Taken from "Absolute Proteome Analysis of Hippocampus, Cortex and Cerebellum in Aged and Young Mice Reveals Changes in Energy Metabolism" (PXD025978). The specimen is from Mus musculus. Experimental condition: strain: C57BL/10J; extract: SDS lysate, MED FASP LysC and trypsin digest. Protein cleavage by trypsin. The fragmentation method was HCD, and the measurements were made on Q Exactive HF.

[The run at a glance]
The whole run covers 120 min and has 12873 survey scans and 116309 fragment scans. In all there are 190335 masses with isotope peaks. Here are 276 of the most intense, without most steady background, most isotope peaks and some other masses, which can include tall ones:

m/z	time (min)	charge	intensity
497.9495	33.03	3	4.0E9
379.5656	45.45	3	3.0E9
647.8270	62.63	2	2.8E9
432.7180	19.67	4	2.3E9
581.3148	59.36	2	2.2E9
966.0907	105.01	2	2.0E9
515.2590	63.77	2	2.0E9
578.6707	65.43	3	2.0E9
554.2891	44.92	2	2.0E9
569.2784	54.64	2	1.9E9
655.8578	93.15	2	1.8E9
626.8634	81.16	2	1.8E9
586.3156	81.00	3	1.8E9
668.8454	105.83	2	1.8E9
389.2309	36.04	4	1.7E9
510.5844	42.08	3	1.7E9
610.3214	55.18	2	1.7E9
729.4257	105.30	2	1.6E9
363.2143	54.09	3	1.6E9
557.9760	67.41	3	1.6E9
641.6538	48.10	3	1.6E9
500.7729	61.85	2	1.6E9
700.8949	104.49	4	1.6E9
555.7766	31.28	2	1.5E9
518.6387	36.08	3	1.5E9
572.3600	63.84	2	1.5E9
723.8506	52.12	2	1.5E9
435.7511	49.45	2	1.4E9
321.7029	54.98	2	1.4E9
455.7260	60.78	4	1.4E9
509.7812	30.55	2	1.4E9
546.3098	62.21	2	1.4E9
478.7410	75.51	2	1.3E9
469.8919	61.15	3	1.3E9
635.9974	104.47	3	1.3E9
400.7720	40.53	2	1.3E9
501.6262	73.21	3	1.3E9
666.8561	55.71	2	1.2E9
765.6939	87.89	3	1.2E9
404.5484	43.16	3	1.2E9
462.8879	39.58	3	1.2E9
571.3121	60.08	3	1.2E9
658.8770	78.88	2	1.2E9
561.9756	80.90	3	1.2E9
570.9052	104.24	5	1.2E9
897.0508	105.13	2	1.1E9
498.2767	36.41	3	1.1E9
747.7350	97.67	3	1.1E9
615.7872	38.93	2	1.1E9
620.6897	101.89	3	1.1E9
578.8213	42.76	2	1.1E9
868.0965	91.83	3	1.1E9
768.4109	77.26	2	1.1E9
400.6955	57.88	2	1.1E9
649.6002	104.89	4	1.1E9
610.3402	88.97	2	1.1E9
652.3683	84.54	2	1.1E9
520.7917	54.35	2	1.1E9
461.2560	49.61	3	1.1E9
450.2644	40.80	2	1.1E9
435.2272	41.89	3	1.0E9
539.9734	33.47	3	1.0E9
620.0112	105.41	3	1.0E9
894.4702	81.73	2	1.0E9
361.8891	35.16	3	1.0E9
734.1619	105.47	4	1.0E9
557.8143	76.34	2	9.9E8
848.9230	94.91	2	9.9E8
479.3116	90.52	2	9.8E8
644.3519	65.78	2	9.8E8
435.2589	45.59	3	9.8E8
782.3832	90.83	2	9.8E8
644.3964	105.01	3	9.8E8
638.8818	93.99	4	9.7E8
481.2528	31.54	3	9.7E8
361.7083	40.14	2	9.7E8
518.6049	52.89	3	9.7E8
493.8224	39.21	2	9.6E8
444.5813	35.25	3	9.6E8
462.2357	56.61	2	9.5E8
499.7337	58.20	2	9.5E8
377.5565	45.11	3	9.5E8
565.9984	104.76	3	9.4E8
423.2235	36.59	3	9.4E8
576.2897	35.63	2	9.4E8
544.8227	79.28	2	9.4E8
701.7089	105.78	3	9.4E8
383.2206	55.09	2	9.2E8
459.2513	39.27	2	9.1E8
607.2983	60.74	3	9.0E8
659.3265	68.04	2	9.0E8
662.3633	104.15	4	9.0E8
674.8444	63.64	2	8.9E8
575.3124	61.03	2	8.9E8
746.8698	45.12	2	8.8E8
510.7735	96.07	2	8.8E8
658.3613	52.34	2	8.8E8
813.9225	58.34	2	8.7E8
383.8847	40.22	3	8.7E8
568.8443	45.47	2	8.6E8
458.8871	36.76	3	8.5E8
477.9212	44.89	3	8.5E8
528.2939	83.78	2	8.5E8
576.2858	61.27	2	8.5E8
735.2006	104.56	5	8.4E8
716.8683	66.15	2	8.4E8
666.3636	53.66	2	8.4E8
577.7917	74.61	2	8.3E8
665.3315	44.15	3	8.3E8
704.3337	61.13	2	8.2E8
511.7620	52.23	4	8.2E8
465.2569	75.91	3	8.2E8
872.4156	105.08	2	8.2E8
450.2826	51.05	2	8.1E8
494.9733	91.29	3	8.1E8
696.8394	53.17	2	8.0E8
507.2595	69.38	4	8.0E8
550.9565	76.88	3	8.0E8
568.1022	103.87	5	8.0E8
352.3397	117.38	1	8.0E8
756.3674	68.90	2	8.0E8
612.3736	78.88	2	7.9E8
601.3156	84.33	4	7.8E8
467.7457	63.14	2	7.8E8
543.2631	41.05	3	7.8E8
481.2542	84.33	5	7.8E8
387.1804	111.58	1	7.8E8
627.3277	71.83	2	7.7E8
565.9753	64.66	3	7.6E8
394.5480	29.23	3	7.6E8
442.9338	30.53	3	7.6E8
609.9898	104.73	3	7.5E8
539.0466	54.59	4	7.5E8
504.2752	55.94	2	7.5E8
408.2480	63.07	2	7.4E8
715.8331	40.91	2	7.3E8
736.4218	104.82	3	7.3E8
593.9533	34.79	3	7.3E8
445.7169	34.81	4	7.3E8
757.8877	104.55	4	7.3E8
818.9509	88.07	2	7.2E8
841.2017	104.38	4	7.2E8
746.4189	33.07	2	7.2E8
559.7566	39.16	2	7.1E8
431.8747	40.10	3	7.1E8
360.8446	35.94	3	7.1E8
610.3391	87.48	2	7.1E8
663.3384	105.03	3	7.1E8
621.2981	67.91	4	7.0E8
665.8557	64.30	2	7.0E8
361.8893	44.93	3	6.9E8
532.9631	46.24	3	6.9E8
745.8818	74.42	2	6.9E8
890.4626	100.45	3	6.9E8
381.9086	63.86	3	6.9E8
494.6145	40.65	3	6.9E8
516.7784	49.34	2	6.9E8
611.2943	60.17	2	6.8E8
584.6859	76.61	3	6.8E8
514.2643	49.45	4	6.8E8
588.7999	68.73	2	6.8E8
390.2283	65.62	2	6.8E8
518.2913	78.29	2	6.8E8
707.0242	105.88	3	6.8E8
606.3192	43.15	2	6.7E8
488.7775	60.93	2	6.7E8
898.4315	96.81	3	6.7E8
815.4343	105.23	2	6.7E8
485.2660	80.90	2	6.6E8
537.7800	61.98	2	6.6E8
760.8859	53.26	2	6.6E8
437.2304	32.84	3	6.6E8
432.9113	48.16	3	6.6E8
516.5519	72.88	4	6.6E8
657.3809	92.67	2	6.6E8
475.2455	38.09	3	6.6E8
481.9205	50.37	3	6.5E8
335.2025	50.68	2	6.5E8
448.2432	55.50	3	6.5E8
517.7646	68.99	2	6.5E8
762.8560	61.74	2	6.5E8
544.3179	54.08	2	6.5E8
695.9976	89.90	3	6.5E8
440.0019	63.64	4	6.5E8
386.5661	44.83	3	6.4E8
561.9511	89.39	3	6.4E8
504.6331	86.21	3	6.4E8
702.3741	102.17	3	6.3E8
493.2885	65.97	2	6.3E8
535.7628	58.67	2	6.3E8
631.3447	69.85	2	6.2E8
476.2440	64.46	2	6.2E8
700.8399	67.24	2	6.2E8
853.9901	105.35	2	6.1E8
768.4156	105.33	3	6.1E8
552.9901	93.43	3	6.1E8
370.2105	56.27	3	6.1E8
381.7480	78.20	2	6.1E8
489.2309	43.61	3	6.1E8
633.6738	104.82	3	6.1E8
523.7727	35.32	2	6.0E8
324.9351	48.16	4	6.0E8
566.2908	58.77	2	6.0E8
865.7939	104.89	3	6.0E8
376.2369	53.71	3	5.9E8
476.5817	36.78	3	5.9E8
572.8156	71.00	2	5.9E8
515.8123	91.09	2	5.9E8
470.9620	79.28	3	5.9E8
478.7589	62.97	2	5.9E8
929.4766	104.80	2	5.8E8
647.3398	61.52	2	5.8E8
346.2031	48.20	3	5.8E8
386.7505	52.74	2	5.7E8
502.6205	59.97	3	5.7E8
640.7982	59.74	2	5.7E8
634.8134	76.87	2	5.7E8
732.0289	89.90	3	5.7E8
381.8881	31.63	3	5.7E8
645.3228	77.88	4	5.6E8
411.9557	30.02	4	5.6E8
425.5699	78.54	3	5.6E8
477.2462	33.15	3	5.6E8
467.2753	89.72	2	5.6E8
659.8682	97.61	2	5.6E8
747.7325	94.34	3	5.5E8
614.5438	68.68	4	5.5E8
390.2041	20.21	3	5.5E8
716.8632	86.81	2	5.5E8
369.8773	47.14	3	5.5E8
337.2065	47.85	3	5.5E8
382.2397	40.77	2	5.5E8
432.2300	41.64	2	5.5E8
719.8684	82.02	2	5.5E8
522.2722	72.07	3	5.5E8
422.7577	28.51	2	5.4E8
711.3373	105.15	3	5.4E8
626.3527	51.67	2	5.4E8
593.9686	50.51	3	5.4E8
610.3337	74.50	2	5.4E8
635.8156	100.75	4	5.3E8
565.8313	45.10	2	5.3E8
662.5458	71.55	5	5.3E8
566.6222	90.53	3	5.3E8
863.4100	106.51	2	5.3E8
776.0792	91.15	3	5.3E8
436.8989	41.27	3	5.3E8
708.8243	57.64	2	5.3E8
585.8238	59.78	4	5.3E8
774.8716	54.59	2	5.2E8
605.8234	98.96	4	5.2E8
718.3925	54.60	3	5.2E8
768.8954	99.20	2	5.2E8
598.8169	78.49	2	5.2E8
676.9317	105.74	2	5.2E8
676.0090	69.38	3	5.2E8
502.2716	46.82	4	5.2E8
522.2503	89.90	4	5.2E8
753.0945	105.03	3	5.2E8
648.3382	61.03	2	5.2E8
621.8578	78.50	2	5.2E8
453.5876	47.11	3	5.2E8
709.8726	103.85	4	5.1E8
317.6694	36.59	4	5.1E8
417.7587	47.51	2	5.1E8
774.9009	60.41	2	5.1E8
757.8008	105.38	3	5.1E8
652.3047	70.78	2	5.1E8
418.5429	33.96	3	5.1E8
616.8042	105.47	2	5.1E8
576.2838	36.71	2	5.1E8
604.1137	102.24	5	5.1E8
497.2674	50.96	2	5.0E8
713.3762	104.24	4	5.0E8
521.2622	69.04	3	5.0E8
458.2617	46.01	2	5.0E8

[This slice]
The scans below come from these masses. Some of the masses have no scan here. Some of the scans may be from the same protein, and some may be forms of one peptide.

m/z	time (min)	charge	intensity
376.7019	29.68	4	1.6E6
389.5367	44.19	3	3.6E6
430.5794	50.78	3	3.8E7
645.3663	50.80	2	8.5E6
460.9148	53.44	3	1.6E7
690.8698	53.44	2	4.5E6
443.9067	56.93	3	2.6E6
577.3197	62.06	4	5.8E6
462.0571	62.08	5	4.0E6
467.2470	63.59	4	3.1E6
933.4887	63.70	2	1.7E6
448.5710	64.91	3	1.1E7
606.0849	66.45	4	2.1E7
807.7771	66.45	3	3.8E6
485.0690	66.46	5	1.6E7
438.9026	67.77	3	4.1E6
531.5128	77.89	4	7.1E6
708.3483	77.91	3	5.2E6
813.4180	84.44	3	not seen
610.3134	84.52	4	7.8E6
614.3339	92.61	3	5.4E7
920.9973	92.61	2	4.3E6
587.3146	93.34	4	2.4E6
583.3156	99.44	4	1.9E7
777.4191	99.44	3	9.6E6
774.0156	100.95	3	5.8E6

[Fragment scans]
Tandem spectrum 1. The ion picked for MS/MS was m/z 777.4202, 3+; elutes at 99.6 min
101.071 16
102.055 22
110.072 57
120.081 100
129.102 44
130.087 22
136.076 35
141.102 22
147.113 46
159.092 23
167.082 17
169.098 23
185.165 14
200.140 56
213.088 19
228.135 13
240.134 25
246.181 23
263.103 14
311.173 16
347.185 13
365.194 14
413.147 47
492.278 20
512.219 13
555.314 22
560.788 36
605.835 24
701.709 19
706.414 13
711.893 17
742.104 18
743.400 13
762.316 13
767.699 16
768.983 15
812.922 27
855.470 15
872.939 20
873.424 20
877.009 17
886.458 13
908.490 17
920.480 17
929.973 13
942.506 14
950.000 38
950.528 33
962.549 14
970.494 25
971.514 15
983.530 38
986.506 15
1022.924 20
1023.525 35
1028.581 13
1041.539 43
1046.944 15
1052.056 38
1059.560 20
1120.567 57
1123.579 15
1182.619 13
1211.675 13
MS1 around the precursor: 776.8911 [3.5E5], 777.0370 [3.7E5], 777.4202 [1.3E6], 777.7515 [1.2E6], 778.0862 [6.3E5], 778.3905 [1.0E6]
Peak assignments:
* 147.11 = y1 +K
* 246.18 = y2 +V
* 706.41 = y6
* 908.49 = y8 +MA
* 1023.53 = y9 +D
* 1120.57 = y10 +P
* 560.79 = y10++
* 983.53 = y18++
* 1052.06 = y19++ +H
* 701.71 = y19+++
* 228.14 = b2 +NI
* 365.19 = b3 +H
* 962.55 = b9
* 555.31 = b10++ +F
* 605.84 = b11++ +T
* 812.92 = b15++
* 886.46 = b16++ +F
* 986.51 = b18++ +EA
* 129.10 = y1-H2O
* 130.09 = y1-NH3
* 347.19 = b3-H2O
* 200.14 = a2
* 213.09 = PD internal
* 102.06 = imm. E
* 110.07 = imm. H
* 120.08 = imm. F
Peptide call: NIHGIRTGLFTPDMAFEAIVK
Assignment confidence: 0.99

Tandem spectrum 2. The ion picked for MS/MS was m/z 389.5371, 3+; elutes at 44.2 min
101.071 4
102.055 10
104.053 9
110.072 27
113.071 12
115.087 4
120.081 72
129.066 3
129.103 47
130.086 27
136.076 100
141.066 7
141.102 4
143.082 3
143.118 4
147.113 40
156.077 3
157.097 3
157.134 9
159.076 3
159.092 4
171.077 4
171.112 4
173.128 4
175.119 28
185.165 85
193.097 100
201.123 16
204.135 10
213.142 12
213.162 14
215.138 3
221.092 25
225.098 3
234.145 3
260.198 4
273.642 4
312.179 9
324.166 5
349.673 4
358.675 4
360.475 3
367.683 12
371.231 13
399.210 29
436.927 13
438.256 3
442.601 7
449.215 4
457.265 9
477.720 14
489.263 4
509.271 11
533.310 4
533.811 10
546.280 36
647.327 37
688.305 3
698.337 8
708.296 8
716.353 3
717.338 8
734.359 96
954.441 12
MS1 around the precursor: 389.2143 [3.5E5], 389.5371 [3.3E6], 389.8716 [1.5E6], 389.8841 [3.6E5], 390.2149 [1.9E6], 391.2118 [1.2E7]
Peak assignments:
* 175.12 = y1 +R
* 312.18 = y2 +H
* 399.21 = y3 +S
* 546.28 = y4 +F
* 273.64 = y4++
* 647.33 = y5 +T
* 324.17 = y5++
* 734.36 = y6 +S
* 367.68 = y6++
* 449.22 = y7++ +Y
* 954.44 = y8 +G
* 477.72 = y8++
* 213.16 = b2 +LV
* 716.35 = y6-H2O
* 717.34 = y6-NH3
* 358.68 = y6-H2O++
* 185.17 = a2
* 129.10 = VG-CO internal
* 157.10 = VG internal
* 193.10 = GY-CO internal
* 221.09 = GY internal
* 225.10 = SH internal
* 110.07 = imm. H
* 120.08 = imm. F
* 136.08 = imm. Y
Peptide call: LVGYSTFSHR
Assignment confidence: 0.99

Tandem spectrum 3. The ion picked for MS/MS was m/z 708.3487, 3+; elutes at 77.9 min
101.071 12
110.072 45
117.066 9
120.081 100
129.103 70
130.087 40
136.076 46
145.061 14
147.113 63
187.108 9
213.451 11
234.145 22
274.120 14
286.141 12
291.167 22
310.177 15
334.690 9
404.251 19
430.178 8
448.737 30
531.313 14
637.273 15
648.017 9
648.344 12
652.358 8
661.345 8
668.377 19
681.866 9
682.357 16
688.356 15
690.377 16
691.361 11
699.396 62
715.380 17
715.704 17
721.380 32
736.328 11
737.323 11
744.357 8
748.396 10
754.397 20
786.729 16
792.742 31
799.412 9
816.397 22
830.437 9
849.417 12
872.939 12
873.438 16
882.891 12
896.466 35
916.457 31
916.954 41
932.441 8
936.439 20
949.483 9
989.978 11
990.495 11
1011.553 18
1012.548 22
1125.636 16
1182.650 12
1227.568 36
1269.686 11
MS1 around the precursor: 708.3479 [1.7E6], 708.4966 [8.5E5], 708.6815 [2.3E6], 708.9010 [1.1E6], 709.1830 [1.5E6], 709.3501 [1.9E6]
Peak assignments:
* 147.11 = y1 +K
* 531.31 = y5
* 668.38 = y6 +H
* 334.69 = y6++
* 799.41 = y7 +M
* 896.47 = y8 +P
* 448.74 = y8++
* 816.40 = y14++
* 872.94 = y15++ +L
* 916.46 = y16++ +S
* 145.06 = b2 +GS
* 949.48 = b9
* 1227.57 = b11 +YD
* 882.89 = b16++
* 129.10 = y1-H2O
* 130.09 = y1-NH3
* 274.12 = b3-H2O
* 932.44 = b9-NH3
* 117.07 = a2
* 187.11 = SV internal
* 637.27 = PMHGDV internal
* 110.07 = imm. H
* 120.08 = imm. F
* 136.08 = imm. Y
* 873.44 = y15++ isotope
* 916.95 = y16++ isotope
Peptide call: GSFSLSVRDYDPMHGDVIK
Assignment confidence: 0.99

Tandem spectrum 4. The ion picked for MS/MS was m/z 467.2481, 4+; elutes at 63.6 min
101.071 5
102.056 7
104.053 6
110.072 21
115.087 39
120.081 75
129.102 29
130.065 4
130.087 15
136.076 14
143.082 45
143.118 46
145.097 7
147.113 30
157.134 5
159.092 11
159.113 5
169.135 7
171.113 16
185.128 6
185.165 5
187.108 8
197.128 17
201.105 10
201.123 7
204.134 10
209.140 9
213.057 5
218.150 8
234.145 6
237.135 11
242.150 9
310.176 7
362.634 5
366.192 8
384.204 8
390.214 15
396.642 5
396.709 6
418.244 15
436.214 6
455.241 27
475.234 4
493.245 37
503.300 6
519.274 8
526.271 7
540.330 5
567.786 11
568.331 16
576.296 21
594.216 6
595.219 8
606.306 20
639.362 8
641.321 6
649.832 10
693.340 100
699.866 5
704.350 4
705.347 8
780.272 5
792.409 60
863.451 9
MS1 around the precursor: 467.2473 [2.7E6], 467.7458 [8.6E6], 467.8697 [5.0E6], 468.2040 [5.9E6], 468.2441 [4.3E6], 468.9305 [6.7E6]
Peak assignments:
* 147.11 = y1 +K
* 310.18 = y2 +Y
* 519.27 = y8++
* 576.30 = y9++ +N
* 649.83 = y10++ +F
* 237.14 = b2 +HV
* 384.20 = b3 +F
* 455.24 = b4 +A
* 568.33 = b5 +I
* 129.10 = y1-H2O
* 130.09 = y1-NH3
* 567.79 = y9-NH3++
* 641.32 = y10-NH3++
* 366.19 = b3-H2O
* 209.14 = a2
* 540.33 = a5
* 101.07 = imm. Q
* 102.06 = imm. E
* 110.07 = imm. H
* 120.08 = imm. F
* 136.08 = imm. Y
Peptide call: HVFAIFNTEQRNVYK
Assignment confidence: 0.50
Lower-ranked matches: HVFALFNTEQRNVYK (0.50)
Looks chimeric with: AAVSCLWGK [z=2] - b2 143.08, y2 204.13, b3 242.15, y3 390.21, y4 503.30, y5 606.31, y6 693.34, y7 792.41, y8 863.45

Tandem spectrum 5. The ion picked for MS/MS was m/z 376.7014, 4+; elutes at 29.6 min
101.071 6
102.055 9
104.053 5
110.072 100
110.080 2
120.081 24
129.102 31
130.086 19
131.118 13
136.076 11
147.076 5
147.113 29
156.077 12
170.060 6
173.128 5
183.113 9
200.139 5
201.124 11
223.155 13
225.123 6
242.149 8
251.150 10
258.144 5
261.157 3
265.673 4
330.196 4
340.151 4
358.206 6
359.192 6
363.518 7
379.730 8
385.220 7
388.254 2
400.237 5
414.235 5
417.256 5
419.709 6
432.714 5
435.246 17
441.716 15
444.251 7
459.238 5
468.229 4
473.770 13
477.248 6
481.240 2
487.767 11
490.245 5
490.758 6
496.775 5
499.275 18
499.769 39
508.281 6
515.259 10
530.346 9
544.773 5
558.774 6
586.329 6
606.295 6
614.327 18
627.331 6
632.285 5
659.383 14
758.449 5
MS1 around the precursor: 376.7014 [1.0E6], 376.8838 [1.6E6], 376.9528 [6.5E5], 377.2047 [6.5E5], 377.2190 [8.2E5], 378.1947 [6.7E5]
Peak assignments:
* 147.11 = y1 +K
* 388.25 = y3 +LQ
* 627.33 = y11++
* 251.15 = b2 +HI
* 441.72 = b8++
* 490.25 = b9++ +P
* 558.77 = b10++ +H
* 129.10 = y1-H2O
* 130.09 = y1-NH3
* 258.14 = y2-NH3
* 508.28 = y4-NH3
* 432.71 = b8-H2O++
* 481.24 = b9-H2O++
* 223.16 = a2
* 101.07 = imm. Q
* 104.05 = imm. M
* 110.07 = imm. H
Peptide call: HIADRMGTPHLQK
Assignment confidence: 0.90

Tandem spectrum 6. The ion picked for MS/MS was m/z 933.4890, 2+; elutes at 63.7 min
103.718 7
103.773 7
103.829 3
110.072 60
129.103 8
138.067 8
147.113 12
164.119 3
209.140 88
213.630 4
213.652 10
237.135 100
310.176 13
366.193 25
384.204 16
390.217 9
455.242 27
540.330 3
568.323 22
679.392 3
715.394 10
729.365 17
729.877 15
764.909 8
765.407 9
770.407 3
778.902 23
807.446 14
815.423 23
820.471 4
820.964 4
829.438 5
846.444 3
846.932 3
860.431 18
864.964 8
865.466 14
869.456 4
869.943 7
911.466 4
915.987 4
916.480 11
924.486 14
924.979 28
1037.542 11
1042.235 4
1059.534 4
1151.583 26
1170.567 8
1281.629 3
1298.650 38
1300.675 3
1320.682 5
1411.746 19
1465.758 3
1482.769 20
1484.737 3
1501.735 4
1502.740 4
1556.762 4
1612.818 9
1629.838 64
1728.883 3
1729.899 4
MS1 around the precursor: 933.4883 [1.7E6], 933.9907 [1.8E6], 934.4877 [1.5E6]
Peak assignments:
* 147.11 = y1 +K
* 310.18 = y2 +Y
* 679.39 = y5 +RNV
* 807.45 = y6 +Q
* 1037.54 = y8 +TE
* 1151.58 = y9 +N
* 1298.65 = y10 +F
* 1411.75 = y11 +I
* 1482.77 = y12 +A
* 1629.84 = y13 +F
* 815.42 = y13++
* 864.96 = y14++ +V
* 237.14 = b2 +HV
* 384.20 = b3 +F
* 455.24 = b4 +A
* 568.32 = b5 +I
* 715.39 = b6 +F
* 829.44 = b7 +N
* 1059.53 = b9 +TE
* 729.37 = b12++ +QRN
* 778.90 = b13++ +V
* 860.43 = b14++ +Y
* 129.10 = y1-H2O
* 1281.63 = y10-NH3
* 1465.76 = y12-NH3
* 1612.82 = y13-NH3
* 366.19 = b3-H2O
* 1170.57 = b10-NH3
* 209.14 = a2
* 540.33 = a5
* 924.49 = precursor-H2O++
* 924.98 = precursor-NH3++
* 110.07 = imm. H
* 865.47 = y14++ isotope
Peptide call: HVFAIFNTEQRNVYK
Assignment confidence: 0.50
Lower-ranked matches: HVFALFNTEQRNVYK (0.50)

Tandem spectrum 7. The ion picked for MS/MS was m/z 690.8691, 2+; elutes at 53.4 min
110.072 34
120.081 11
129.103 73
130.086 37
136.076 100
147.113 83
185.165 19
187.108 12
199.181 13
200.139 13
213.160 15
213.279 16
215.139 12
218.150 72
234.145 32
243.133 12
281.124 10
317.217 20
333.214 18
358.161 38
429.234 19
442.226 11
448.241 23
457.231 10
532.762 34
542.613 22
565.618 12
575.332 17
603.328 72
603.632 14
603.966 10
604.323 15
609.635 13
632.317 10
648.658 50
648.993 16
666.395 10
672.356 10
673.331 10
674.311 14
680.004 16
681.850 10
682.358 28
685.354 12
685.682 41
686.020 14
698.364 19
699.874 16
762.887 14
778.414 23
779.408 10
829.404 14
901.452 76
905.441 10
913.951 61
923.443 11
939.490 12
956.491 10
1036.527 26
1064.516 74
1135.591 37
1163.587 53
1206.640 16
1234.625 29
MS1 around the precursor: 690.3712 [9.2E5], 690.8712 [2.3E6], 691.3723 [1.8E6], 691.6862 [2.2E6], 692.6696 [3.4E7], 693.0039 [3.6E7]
Peak assignments:
* 147.11 = y1 +K
* 218.15 = y2 +A
* 317.22 = y3 +V
* 778.41 = y7
* 603.33 = b5
* 901.45 = b8 +PSN
* 1064.52 = b9 +Y
* 532.76 = b9++
* 1163.59 = b10 +V
* 1234.63 = b11 +A
* 129.10 = y1-H2O
* 130.09 = y1-NH3
* 200.14 = y2-H2O
* 442.23 = b8-H2O++
* 575.33 = a5
* 1036.53 = a9
* 1135.59 = a10
* 682.36 = precursor-NH3++
* 120.08 = imm. F
* 136.08 = imm. Y
Peptide call: REGFIPSNYVAK
Assignment confidence: 0.90

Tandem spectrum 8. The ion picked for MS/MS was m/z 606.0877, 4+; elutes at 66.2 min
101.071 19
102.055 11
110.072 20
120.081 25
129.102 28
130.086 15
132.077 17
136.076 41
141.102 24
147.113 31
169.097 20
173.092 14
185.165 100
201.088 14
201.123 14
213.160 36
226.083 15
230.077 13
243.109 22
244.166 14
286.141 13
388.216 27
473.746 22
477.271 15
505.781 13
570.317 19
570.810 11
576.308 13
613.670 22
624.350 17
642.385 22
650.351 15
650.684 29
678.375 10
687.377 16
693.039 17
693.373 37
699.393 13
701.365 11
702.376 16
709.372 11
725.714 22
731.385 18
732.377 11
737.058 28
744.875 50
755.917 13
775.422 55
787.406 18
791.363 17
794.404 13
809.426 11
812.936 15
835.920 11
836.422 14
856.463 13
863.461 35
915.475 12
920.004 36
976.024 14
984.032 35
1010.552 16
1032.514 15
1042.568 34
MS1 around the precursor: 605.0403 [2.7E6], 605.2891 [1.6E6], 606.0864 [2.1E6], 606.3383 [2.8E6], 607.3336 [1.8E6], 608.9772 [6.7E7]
Peak assignments:
* 147.11 = y1 +K
* 678.38 = y5
* 775.42 = y6 +P
* 388.22 = y6++
* 755.92 = y12++
* 812.94 = y13++ +N
* 863.46 = y14++ +T
* 920.00 = y15++ +L
* 613.67 = y15+++
* 984.03 = y16++ +Q
* 737.06 = y18+++ +NQ
* 213.16 = b2 +VL
* 129.10 = y1-H2O
* 130.09 = y1-NH3
* 185.17 = a2
* 101.07 = imm. Q
* 110.07 = imm. H
* 120.08 = imm. F
Peptide call: VLNQQLTNHIRDTLPNFRNK
Assignment confidence: 0.90

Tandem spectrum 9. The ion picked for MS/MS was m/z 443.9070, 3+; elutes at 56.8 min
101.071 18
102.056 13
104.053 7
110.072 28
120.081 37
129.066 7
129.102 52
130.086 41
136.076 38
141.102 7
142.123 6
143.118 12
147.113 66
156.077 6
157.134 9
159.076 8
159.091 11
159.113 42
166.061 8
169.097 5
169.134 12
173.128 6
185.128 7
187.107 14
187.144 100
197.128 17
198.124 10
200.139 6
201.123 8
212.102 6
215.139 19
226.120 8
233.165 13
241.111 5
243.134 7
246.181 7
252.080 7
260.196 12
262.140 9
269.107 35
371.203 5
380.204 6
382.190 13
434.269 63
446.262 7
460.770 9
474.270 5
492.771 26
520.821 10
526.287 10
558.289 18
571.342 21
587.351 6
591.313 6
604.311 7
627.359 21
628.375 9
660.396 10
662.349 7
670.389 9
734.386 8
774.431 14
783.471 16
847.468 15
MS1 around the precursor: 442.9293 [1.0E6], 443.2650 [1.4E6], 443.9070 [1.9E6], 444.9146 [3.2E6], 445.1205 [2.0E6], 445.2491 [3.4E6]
Peak assignments:
* 147.11 = y1 +K
* 246.18 = y2 +V
* 474.27 = y4 +NN
* 587.35 = y5 +I
* 734.39 = y6 +M[+15.9949]
* 847.47 = y7 +L
* 492.77 = y8++ +H
* 558.29 = y9++ +M
* 215.14 = b2 +TI
* 129.10 = y1-H2O
* 130.09 = y1-NH3
* 670.39 = y6-CH4SO
* 783.47 = y7-CH4SO
* 460.77 = y8-CH4SO++
* 526.29 = y9-CH4SO++
* 197.13 = b2-H2O
* 187.14 = a2
* 382.19 = IMH internal
* 104.05 = imm. M
* 110.07 = imm. H
Peptide call: TIMHLM[+15.9949]INNVK
Assignment confidence: 0.99

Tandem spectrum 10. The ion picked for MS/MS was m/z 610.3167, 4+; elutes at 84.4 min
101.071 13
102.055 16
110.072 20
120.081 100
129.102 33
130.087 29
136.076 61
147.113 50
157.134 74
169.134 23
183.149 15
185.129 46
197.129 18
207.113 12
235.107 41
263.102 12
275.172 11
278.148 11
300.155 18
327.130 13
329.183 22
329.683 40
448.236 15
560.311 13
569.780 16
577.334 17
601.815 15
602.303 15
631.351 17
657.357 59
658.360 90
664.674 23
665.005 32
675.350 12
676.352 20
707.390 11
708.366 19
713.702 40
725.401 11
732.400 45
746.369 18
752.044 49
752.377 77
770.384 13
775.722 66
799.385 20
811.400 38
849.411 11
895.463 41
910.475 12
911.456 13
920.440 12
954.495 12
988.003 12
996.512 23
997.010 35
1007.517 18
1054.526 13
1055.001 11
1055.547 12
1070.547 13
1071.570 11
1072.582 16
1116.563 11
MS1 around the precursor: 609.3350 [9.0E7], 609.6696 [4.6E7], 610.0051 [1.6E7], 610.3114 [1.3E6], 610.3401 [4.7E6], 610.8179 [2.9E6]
Peak assignments:
* 147.11 = y1 +K
* 275.17 = y3 +GA
* 560.31 = y5 +RE
* 631.35 = y6 +A
* 732.40 = y7 +T
* 895.46 = y8 +Y
* 448.24 = y8++
* 569.78 = y10++ +NE
* 911.46 = y16++
* 996.51 = y18++ +GL
* 664.67 = y18+++
* 713.70 = y19+++ +F
* 752.04 = y20+++ +D
* 775.72 = y21+++ +A
* 185.13 = b2 +IA
* 300.16 = b3 +D
* 129.10 = y1-H2O
* 130.09 = y1-NH3
* 988.00 = y18-NH3++
* 157.13 = a2
* 235.11 = DF-CO internal
* 263.10 = DF internal
* 102.06 = imm. E
* 120.08 = imm. F
* 136.08 = imm. Y
* 665.01 = y18+++ isotope
* 752.38 = y20+++ isotope
* 997.01 = y18++ isotope
Peptide call: IADFGLARVIEDNEYTAREGAK
Assignment confidence: 0.99

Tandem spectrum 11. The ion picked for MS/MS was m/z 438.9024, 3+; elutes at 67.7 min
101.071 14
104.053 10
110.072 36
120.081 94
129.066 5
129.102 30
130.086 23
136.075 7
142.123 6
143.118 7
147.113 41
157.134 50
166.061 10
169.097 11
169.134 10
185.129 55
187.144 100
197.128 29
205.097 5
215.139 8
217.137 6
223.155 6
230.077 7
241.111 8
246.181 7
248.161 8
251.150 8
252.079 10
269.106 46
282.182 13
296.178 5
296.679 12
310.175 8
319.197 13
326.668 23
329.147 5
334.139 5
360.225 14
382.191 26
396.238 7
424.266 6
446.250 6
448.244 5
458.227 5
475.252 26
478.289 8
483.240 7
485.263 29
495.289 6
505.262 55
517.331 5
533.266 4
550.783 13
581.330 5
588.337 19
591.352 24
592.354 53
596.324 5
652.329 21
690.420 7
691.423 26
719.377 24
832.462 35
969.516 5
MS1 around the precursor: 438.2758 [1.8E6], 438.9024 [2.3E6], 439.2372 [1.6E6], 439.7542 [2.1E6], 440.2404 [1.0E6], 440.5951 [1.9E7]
Compared with scan 9, this peptide measures about 15.01 Da lighter. Shared peaks include scan 9's b2, y1 and y2. Moved by the same mass, divided by the ion's charge: that scan's y6 to 719.38, y7 to 832.46, y8++ to 485.26, y9++ to 550.78.
Peak assignments:
* 147.11 = y1 +K
* 246.18 = y2 +V
* 360.23 = y3 +N
* 475.25 = y4 +N[+0.9840]
* 588.34 = y5 +I
* 719.38 = y6 +M
* 832.46 = y7 +L
* 969.52 = y8 +H
* 485.26 = y8++
* 550.78 = y9++ +M
* 215.14 = b2 +TI
* 483.24 = b4 +MH
* 596.32 = b5 +L
* 129.10 = y1-H2O
* 130.09 = y1-NH3
* 458.23 = y4-NH3
* 197.13 = b2-H2O
* 187.14 = a2
* 329.15 = N[+0.9840]NV internal
* 382.19 = IMH internal
* 104.05 = imm. M
* 110.07 = imm. H
Peptide call: TIMHLMIN[+0.9840]NVK
Assignment confidence: 0.95

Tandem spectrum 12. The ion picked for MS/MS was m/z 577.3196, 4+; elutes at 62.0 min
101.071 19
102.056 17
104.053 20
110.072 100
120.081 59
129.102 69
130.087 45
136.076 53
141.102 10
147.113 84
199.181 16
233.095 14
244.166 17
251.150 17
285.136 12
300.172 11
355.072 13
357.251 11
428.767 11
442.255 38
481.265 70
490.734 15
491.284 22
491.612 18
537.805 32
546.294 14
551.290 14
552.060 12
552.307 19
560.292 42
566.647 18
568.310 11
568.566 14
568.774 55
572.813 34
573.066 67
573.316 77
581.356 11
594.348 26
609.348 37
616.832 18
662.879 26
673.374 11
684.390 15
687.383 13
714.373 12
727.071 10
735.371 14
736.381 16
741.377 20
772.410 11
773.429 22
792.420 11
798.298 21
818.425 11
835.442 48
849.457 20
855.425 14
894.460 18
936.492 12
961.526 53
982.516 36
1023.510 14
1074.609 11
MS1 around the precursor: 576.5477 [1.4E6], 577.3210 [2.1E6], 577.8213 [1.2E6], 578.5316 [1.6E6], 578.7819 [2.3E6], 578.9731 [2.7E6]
Peak assignments:
* 147.11 = y1 +K
* 961.53 = y8
* 481.27 = y8++
* 1074.61 = y9 +L
* 537.81 = y9++
* 594.35 = y10++ +L
* 662.88 = y11++ +H
* 442.26 = y11+++
* 491.28 = y12+++ +F
* 849.46 = y14++ +PE
* 566.65 = y14+++
* 609.35 = b5
* 835.44 = b7 +PE
* 982.52 = b8 +F
* 560.29 = b9++ +H
* 616.83 = b10++ +L
* 673.37 = b11++ +L
* 129.10 = y1-H2O
* 130.09 = y1-NH3
* 792.42 = y13-NH3++
* 818.43 = b7-NH3
* 551.29 = b9-H2O++
* 101.07 = a1
* 581.36 = a5
* 572.81 = precursor-H2O++++
* 573.07 = precursor-NH3++++
* 251.15 = HL internal
* 285.14 = FH internal
* 714.37 = PGQRFQ internal
* 102.06 = imm. E
* 110.07 = imm. H
* 120.08 = imm. F
* 573.32 = precursor-NH3++++ isotope
Peptide call: QQRPVPEFHLLPGQRFQTK
Assignment confidence: 0.90

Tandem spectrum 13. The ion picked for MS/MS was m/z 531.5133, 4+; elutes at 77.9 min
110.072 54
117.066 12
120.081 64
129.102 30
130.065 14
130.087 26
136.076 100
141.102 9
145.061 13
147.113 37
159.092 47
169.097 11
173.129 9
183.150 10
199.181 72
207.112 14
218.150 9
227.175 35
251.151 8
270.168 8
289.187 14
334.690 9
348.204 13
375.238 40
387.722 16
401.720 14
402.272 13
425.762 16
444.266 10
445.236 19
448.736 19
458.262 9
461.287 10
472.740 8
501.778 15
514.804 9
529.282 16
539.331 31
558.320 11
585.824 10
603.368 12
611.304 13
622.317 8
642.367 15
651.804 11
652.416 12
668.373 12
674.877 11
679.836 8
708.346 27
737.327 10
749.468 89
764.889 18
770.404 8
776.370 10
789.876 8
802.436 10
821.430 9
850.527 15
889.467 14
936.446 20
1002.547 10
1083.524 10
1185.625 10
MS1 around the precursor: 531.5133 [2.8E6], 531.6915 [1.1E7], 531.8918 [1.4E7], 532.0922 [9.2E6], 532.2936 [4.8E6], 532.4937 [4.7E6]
The same neutral mass as scan 3, at another charge and at about the same time. Recurring here: that scan's b2, y1, y6, y6++ and y8++.
Peak assignments:
* 147.11 = y1 +K
* 668.37 = y6
* 334.69 = y6++
* 448.74 = y8++ +PM
* 611.30 = y16+++
* 145.06 = b2 +GS
* 129.10 = y1-H2O
* 130.09 = y1-NH3
* 117.07 = a2
* 708.35 = precursor+++
* 110.07 = imm. H
* 120.08 = imm. F
* 136.08 = imm. Y
Peptide call: GSFSLSVRDYDPMHGDVIK
Assignment confidence: 0.90

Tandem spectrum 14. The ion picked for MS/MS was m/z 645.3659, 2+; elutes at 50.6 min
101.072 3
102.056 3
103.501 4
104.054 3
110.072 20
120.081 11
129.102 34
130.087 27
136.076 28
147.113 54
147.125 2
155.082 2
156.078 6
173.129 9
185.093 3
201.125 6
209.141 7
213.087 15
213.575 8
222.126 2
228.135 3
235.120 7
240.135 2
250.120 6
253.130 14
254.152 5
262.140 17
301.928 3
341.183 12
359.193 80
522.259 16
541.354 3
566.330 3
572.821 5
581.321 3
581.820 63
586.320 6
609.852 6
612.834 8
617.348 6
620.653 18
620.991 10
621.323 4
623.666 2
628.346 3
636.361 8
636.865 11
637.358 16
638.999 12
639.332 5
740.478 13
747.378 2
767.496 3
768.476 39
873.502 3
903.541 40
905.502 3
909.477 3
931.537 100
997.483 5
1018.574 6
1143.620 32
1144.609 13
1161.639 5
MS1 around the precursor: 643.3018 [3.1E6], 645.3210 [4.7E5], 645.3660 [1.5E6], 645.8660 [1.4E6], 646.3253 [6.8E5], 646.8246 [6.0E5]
Peak assignments:
* 147.11 = y1 +K
* 262.14 = y2 +D
* 359.19 = y3 +P
* 522.26 = y4 +Y
* 621.32 = y5 +V
* 1018.57 = y9
* 566.33 = y10++ +L
* 609.85 = y11++ +S
* 541.35 = b5
* 768.48 = b8 +AGV
* 931.54 = b9 +Y
* 1143.62 = b11 +PD
* 129.10 = y1-H2O
* 130.09 = y1-NH3
* 341.18 = y3-H2O
* 254.15 = b3-H2O
* 740.48 = a8
* 903.54 = a9
* 636.36 = precursor-H2O++
* 173.13 = SL-CO internal
* 185.09 = PD-CO internal
* 201.13 = SL internal
* 213.09 = PD internal
* 228.14 = AGV internal
* 136.08 = imm. Y
* 636.87 = precursor-H2O++ isotope
Peptide call: ASLLRAGVYPDK
Assignment confidence: 0.99

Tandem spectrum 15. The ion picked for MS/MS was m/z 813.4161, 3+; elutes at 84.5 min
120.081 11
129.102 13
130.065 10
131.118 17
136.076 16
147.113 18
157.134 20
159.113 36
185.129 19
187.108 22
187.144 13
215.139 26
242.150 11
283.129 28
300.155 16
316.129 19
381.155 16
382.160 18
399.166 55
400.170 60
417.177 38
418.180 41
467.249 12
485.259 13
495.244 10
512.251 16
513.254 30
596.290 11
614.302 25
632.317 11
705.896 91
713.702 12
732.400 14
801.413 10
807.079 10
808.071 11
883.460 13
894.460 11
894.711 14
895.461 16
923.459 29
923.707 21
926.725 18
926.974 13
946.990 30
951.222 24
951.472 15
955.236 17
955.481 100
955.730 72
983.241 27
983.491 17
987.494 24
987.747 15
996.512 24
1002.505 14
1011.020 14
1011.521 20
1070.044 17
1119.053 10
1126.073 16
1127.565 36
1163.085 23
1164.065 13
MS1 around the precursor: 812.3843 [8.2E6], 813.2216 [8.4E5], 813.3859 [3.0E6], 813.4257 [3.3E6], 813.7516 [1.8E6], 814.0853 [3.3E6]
Same neutral mass as scan 10, at another charge and at about the same time. Shared peaks include that scan's b2, b3, y1, y7, y8, y18++ and y19+++.
Peak assignments:
* 147.11 = y1 +K
* 732.40 = y7
* 895.46 = y8 +Y
* 996.51 = y18++
* 1070.04 = y19++ +F
* 713.70 = y19+++
* 1127.57 = y20++ +D
* 1163.09 = y21++ +A
* 185.13 = b2 +IA
* 300.16 = b3 +D
* 129.10 = y1-H2O
* 1119.05 = y20-NH3++
* 157.13 = a2
* 120.08 = imm. F
* 136.08 = imm. Y
Peptide call: IADFGLARVIEDNEYTAREGAK
Assignment confidence: 0.90

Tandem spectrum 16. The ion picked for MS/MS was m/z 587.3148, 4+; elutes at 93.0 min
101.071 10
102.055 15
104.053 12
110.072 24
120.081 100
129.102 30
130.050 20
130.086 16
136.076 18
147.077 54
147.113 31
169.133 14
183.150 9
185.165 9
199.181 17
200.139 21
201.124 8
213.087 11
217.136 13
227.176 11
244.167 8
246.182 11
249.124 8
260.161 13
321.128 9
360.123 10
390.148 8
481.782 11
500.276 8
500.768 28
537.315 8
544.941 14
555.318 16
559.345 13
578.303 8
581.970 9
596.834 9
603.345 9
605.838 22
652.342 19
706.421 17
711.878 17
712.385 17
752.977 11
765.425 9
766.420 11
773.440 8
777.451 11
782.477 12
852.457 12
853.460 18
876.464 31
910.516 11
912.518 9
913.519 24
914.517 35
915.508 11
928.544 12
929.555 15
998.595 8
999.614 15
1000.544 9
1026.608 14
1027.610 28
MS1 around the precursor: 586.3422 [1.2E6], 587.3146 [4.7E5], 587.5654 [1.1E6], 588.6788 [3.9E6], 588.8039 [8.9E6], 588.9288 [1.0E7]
Against scan 1, this peptide measures about 15.99 Da heavier. Shared peaks include that scan's b10++, b11++, y1, y2 and y6.
Peak assignments:
* 147.11 = y1 +K
* 246.18 = y2 +V
* 559.35 = y5 +EAI
* 706.42 = y6 +F
* 777.45 = y7 +A
* 481.78 = b9++
* 555.32 = b10++ +F
* 605.84 = b11++ +T
* 711.88 = b13++ +PD
* 129.10 = y1-H2O
* 130.09 = y1-NH3
* 596.83 = b11-H2O++
* 200.14 = a2
* 360.12 = PDM[+15.9949] internal
* 102.06 = imm. E
* 104.05 = imm. M
* 110.07 = imm. H
* 120.08 = imm. F
* 712.39 = b13++ isotope
Peptide call: NIHGIRTGLFTPDM[+15.9949]AFEAIVK
Assignment confidence: 0.90

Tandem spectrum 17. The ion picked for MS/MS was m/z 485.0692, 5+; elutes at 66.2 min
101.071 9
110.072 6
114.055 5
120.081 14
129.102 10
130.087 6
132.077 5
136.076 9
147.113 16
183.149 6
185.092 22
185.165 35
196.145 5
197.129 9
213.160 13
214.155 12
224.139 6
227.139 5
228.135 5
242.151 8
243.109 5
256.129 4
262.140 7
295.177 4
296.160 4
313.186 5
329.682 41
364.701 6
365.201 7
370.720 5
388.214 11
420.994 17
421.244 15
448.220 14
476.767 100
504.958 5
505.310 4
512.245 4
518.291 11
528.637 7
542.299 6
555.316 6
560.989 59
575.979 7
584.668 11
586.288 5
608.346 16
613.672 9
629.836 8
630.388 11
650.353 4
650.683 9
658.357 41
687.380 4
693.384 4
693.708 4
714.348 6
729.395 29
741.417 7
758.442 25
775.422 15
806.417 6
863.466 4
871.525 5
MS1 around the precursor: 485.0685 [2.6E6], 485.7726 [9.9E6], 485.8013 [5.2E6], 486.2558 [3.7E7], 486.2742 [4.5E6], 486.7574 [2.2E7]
The same neutral mass as scan 8, in a different charge state and at about the same time. The peaks in common include scan 8's b2, y1, y6, y6++, y14++ and y15+++.
Peak assignments:
* 147.11 = y1 +K
* 775.42 = y6
* 388.21 = y6++
* 687.38 = y11++
* 542.30 = y13+++ +NH
* 863.47 = y14++ +T
* 575.98 = y14+++
* 613.67 = y15+++ +L
* 213.16 = b2 +VL
* 129.10 = y1-H2O
* 130.09 = y1-NH3
* 185.17 = a2
* 101.07 = imm. Q
* 110.07 = imm. H
* 120.08 = imm. F
Peptide call: VLNQQLTNHIRDTLPNFRNK
Assignment confidence: 0.90
Looks chimeric with: QLAPIWDK [z=2] - b2 242.15, y2 262.14, b3 313.19, y3 448.22, y5 658.36, y6 729.40

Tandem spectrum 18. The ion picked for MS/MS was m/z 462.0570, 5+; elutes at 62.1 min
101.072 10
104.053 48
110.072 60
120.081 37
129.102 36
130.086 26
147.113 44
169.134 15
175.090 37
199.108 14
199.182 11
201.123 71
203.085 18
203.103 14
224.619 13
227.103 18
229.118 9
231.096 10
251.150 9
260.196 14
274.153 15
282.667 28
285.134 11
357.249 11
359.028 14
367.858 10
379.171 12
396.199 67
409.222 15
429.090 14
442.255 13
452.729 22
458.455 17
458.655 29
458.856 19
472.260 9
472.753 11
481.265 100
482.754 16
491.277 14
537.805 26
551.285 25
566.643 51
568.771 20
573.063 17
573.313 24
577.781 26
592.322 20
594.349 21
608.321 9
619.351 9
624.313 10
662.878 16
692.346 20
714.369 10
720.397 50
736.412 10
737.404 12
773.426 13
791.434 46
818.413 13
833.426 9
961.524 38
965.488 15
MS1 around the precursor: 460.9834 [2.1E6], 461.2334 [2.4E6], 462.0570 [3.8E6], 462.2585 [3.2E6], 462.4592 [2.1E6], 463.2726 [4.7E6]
The same neutral mass as scan 12, at another charge and at about the same time. Shared peaks include that scan's y8, y8++, y9++, y10++, y11++, y11+++, y12+++ and y14+++.
Peak assignments:
* 147.11 = y1 +K
* 961.52 = y8
* 481.27 = y8++
* 537.81 = y9++ +L
* 594.35 = y10++ +L
* 662.88 = y11++ +H
* 442.26 = y11+++
* 736.41 = y12++ +F
* 491.28 = y12+++
* 566.64 = y14+++ +PE
* 129.10 = y1-H2O
* 130.09 = y1-NH3
* 472.26 = y8-H2O++
* 472.75 = y8-NH3++
* 396.20 = b3-NH3
* 592.32 = b5-NH3
* 818.41 = b7-NH3
* 409.22 = b7-H2O++
* 965.49 = b8-NH3
* 482.75 = b8-H2O++
* 551.29 = b9-H2O++
* 608.32 = b10-NH3++
* 101.07 = a1
* 458.46 = precursor-H2O^5
* 458.66 = precursor-NH3^5
* 199.11 = PE-CO internal
* 227.10 = PE internal
* 251.15 = HL internal
* 285.13 = FH internal
* 624.31 = PEFHL internal
* 714.37 = PGQRFQ internal
* 737.40 = PEFHLL internal
* 110.07 = imm. H
* 120.08 = imm. F
* 458.86 = precursor-NH3^5 isotope
Peptide call: QQRPVPEFHLLPGQRFQTK
Assignment confidence: 0.90

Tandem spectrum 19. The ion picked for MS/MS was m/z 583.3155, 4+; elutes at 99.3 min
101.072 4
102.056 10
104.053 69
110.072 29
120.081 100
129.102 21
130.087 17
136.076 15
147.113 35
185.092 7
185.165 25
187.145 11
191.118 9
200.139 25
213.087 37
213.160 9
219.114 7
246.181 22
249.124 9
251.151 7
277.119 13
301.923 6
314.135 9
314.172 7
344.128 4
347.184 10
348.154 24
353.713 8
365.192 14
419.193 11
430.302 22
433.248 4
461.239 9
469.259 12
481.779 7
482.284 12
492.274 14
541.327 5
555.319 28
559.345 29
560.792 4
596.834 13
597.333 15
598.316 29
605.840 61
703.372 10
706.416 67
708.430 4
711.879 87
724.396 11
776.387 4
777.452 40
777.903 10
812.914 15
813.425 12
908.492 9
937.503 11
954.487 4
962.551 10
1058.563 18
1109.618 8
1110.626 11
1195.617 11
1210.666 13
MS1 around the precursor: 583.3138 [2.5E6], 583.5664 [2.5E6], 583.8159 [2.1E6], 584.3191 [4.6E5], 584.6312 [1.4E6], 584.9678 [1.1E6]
The same neutral mass as scan 1, in a different charge state and at about the same time. Shared peaks include scan 1's b10++, b11++, b15++, y1, y2, y6, y8 and y10++.
Peak assignments:
* 147.11 = y1 +K
* 246.18 = y2 +V
* 430.30 = y4 +AI
* 559.35 = y5 +E
* 706.42 = y6 +F
* 353.71 = y6++
* 777.45 = y7 +A
* 908.49 = y8 +M
* 560.79 = y10++ +PD
* 365.19 = b3 +NIH
* 962.55 = b9
* 481.78 = b9++
* 1109.62 = b10 +F
* 555.32 = b10++
* 1210.67 = b11 +T
* 605.84 = b11++
* 711.88 = b13++ +PD
* 812.91 = b15++ +MA
* 129.10 = y1-H2O
* 130.09 = y1-NH3
* 541.33 = y5-H2O
* 347.18 = b3-H2O
* 596.83 = b11-H2O++
* 597.33 = b11-NH3++
* 703.37 = b13-NH3++
* 200.14 = a2
* 185.09 = PD-CO internal
* 185.17 = IV-CO internal
* 191.12 = AF-CO internal
* 213.09 = PD internal
* 213.16 = IV internal
* 219.11 = AF internal
* 249.12 = FT internal
* 251.15 = IH internal
* 277.12 = FE internal
* 314.14 = TPD internal
* 314.17 = EAI internal
* 344.13 = PDM internal
* 348.15 = AFE internal
* 419.19 = AFEA internal
* 461.24 = FEAI internal
* 102.06 = imm. E
* 104.05 = imm. M
* 110.07 = imm. H
* 120.08 = imm. F
Peptide call: NIHGIRTGLFTPDMAFEAIVK
Assignment confidence: 0.99

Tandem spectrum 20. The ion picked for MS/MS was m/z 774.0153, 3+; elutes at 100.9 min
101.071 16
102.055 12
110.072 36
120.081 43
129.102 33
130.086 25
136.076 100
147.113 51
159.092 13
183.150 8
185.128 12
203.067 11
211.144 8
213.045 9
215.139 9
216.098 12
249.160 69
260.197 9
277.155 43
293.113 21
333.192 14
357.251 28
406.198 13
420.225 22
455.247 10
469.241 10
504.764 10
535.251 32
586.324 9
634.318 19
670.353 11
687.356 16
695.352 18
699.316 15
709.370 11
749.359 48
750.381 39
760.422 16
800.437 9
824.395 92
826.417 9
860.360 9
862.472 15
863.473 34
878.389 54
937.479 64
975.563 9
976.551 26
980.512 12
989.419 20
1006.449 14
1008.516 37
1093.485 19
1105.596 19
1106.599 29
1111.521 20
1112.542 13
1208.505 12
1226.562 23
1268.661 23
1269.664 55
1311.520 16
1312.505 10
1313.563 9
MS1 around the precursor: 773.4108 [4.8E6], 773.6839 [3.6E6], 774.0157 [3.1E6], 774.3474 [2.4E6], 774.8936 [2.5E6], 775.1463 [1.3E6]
Peak assignments:
* 147.11 = y1 +K
* 333.19 = y2 +W
* 420.23 = y3 +S
* 535.25 = y4 +D
* 634.32 = y5 +V
* 878.39 = y7 +ED
* 1006.45 = y8 +Q
* 1093.49 = y9 +S
* 1208.51 = y10 +D
* 1311.52 = y11 +C
* 695.35 = b5
* 824.40 = b6 +E
* 937.48 = b7 +L
* 469.24 = b7++
* 1008.52 = b8 +A
* 504.76 = b8++
* 1111.52 = b9 +C
* 1226.56 = b10 +D
* 129.10 = y1-H2O
* 130.09 = y1-NH3
* 989.42 = y8-NH3
* 185.13 = LA internal
* 203.07 = DS internal
* 216.10 = SQ internal
* 101.07 = imm. Q
* 102.06 = imm. E
* 120.08 = imm. F
* 136.08 = imm. Y
* 159.09 = imm. W
Peptide call: DYRFLELACDSQEDVDSWK picked at isotope +1
Assignment confidence: 0.99

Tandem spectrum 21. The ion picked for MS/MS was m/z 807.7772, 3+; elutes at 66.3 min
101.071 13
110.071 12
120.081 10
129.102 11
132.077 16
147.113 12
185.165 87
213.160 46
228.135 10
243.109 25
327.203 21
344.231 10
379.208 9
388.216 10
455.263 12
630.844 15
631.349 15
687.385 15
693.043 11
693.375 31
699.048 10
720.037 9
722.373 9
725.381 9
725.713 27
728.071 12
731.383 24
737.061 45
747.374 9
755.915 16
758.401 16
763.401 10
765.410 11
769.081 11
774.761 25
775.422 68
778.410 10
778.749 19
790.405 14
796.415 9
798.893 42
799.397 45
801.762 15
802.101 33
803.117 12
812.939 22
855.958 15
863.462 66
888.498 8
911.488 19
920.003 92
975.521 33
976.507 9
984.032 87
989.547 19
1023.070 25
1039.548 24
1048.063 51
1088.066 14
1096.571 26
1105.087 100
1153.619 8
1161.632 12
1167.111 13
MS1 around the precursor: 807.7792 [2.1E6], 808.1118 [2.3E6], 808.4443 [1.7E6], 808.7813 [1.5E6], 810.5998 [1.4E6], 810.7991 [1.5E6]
Same neutral mass as scan 17, in a different charge state and at about the same time. Shared peaks include that scan's b2, y1, y6, y6++, y11++ and y14++.
Peak assignments:
* 147.11 = y1 +K
* 775.42 = y6
* 388.22 = y6++
* 888.50 = y7 +L
* 989.55 = y8 +T
* 630.84 = y10++ +RD
* 687.39 = y11++ +I
* 755.92 = y12++ +H
* 812.94 = y13++ +N
* 863.46 = y14++ +T
* 920.00 = y15++ +L
* 984.03 = y16++ +Q
* 1048.06 = y17++ +Q
* 699.05 = y17+++
* 1105.09 = y18++ +N
* 737.06 = y18+++
* 213.16 = b2 +VL
* 327.20 = b3 +N
* 455.26 = b4 +Q
* 911.49 = b8
* 1161.63 = b10 +HI
* 129.10 = y1-H2O
* 758.40 = y6-NH3
* 975.52 = y16-NH3++
* 1039.55 = y17-NH3++
* 1096.57 = y18-NH3++
* 185.17 = a2
* 802.10 = precursor-NH3+++
* 228.14 = LN internal
* 243.11 = NQ internal
* 101.07 = imm. Q
* 110.07 = imm. H
* 120.08 = imm. F
* 631.35 = y10++ isotope
Peptide call: VLNQQLTNHIRDTLPNFRNK
Assignment confidence: 0.99

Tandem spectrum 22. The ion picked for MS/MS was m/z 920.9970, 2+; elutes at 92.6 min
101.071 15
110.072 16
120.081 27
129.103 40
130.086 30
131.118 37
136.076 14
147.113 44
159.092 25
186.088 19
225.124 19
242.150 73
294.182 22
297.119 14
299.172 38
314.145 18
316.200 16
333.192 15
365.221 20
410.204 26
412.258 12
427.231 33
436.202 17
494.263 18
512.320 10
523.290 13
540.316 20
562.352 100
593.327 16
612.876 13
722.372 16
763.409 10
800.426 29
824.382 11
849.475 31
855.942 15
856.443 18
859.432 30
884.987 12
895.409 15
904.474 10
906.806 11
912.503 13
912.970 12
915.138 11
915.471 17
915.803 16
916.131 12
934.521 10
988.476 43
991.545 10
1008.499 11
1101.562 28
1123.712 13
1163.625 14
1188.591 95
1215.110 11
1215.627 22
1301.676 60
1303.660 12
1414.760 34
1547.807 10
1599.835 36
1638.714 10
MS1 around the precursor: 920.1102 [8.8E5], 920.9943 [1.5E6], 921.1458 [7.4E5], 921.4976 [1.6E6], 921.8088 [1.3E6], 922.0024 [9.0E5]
Peak assignments:
* 147.11 = y1 +K
* 294.18 = y2 +F
* 365.22 = y3 +A
* 494.26 = y4 +E
* 593.33 = y5 +V
* 722.37 = y6 +E
* 859.43 = y7 +H
* 988.48 = y8 +E
* 1101.56 = y9 +I
* 1188.59 = y10 +S
* 1301.68 = y11 +L
* 1414.76 = y12 +L
* 1599.84 = y14 +GQ
* 800.43 = y14++
* 242.15 = b2 +LQ
* 299.17 = b3 +G
* 427.23 = b4 +Q
* 540.32 = b5 +L
* 1547.81 = b14
* 129.10 = y1-H2O
* 130.09 = y1-NH3
* 855.94 = y15-NH3++
* 225.12 = b2-NH3
* 410.20 = b4-NH3
* 523.29 = b5-NH3
* 512.32 = a5
* 186.09 = QG internal
* 314.15 = QGQ internal
* 412.26 = GQLL internal
* 101.07 = imm. Q
* 110.07 = imm. H
* 120.08 = imm. F
* 856.44 = y15-NH3++ isotope
Peptide call: LQGQLLSIEHEVEAFK
Assignment confidence: 0.99

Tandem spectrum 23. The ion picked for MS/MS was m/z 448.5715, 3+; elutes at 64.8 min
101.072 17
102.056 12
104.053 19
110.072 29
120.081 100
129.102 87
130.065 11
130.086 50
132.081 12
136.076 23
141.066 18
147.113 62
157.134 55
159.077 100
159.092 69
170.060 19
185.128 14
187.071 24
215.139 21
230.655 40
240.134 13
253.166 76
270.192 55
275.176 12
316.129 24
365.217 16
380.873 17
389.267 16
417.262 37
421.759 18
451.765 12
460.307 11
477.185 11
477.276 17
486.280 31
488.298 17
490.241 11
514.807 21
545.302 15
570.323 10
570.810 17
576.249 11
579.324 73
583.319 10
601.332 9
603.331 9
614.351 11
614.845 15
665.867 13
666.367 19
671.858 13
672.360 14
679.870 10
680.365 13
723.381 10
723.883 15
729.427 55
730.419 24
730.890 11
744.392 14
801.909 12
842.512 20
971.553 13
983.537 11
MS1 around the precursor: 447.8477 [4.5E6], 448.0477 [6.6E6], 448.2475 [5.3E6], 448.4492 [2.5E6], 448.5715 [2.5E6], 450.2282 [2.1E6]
Peak assignments:
* 147.11 = y1 +K
* 729.43 = y6
* 365.22 = y6++
* 842.51 = y7 +I
* 421.76 = y7++
* 971.55 = y8 +E
* 486.28 = y8++
* 579.32 = y9++ +W
* 614.85 = y10++ +A
* 187.07 = b2 +DA
* 129.10 = y1-H2O
* 130.09 = y1-NH3
* 477.28 = y8-H2O++
* 570.81 = y9-NH3++
* 490.24 = b8-H2O++
* 159.08 = a2
* 583.32 = PRESI internal
* 102.06 = imm. E
* 159.09 = imm. W
Peptide call: DAWEIPRESIK
Assignment confidence: 0.99

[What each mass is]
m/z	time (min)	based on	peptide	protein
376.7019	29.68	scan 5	HIADRMGTPHLQK	Dnm3
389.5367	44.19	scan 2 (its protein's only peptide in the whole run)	LVGYSTFSHR	Mipep (rests on one peptide)
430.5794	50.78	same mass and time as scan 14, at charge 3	ASLLRAGVYPDK	Dnm3
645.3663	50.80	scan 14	ASLLRAGVYPDK	Dnm3
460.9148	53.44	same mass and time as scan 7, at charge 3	REGFIPSNYVAK	Lyn
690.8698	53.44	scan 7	REGFIPSNYVAK	Lyn
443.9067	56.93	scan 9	TIMHLM[+15.9949]INNVK	Dnm3
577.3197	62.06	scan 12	QQRPVPEFHLLPGQRFQTK	Lyn
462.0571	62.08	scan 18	QQRPVPEFHLLPGQRFQTK	Lyn
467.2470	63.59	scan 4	HVFAIFNTEQRNVYK (I or L uncertain)	Dnm3 (or a close relative)
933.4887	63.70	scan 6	HVFAIFNTEQRNVYK (I or L uncertain)	Dnm3 (or a close relative)
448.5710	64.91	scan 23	DAWEIPRESIK	Lyn
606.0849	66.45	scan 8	VLNQQLTNHIRDTLPNFRNK	Dnm3
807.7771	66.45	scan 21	VLNQQLTNHIRDTLPNFRNK	Dnm3
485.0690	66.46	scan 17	VLNQQLTNHIRDTLPNFRNK	Dnm3
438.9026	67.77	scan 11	TIMHLMIN[+0.9840]NVK	Dnm3
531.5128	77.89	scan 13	GSFSLSVRDYDPMHGDVIK	Lyn
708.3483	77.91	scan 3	GSFSLSVRDYDPMHGDVIK	Lyn
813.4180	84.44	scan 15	IADFGLARVIEDNEYTAREGAK	Lyn
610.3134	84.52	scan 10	IADFGLARVIEDNEYTAREGAK	Lyn
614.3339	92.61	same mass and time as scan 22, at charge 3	LQGQLLSIEHEVEAFK	Dnm3
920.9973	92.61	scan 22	LQGQLLSIEHEVEAFK	Dnm3
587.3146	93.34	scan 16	NIHGIRTGLFTPDM[+15.9949]AFEAIVK	Dnm3
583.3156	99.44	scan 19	NIHGIRTGLFTPDMAFEAIVK	Dnm3
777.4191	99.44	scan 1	NIHGIRTGLFTPDMAFEAIVK	Dnm3
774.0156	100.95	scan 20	DYRFLELACDSQEDVDSWK picked at isotope +1	Dnm3

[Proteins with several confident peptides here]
- Scans 1, 4, 5, 6, 8, 9, 11, 14, 16, 17, 19, 20, 21 and 22: 8 peptides of Dynamin-3 (Dnm3, Q8BZ98). These scans cover residues 267-315, 394-414, 580-625 and 678-688 of its 863 residues. 1 of the peptides could also come from a close relative.
- Scans 3, 7, 10, 12, 13, 15, 18 and 23: 5 peptides of Tyrosine-protein kinase Lyn (Lyn, P25911). These scans cover residues 41-59, 109-120, 163-181, 238-248 and 383-404 of its 512 residues.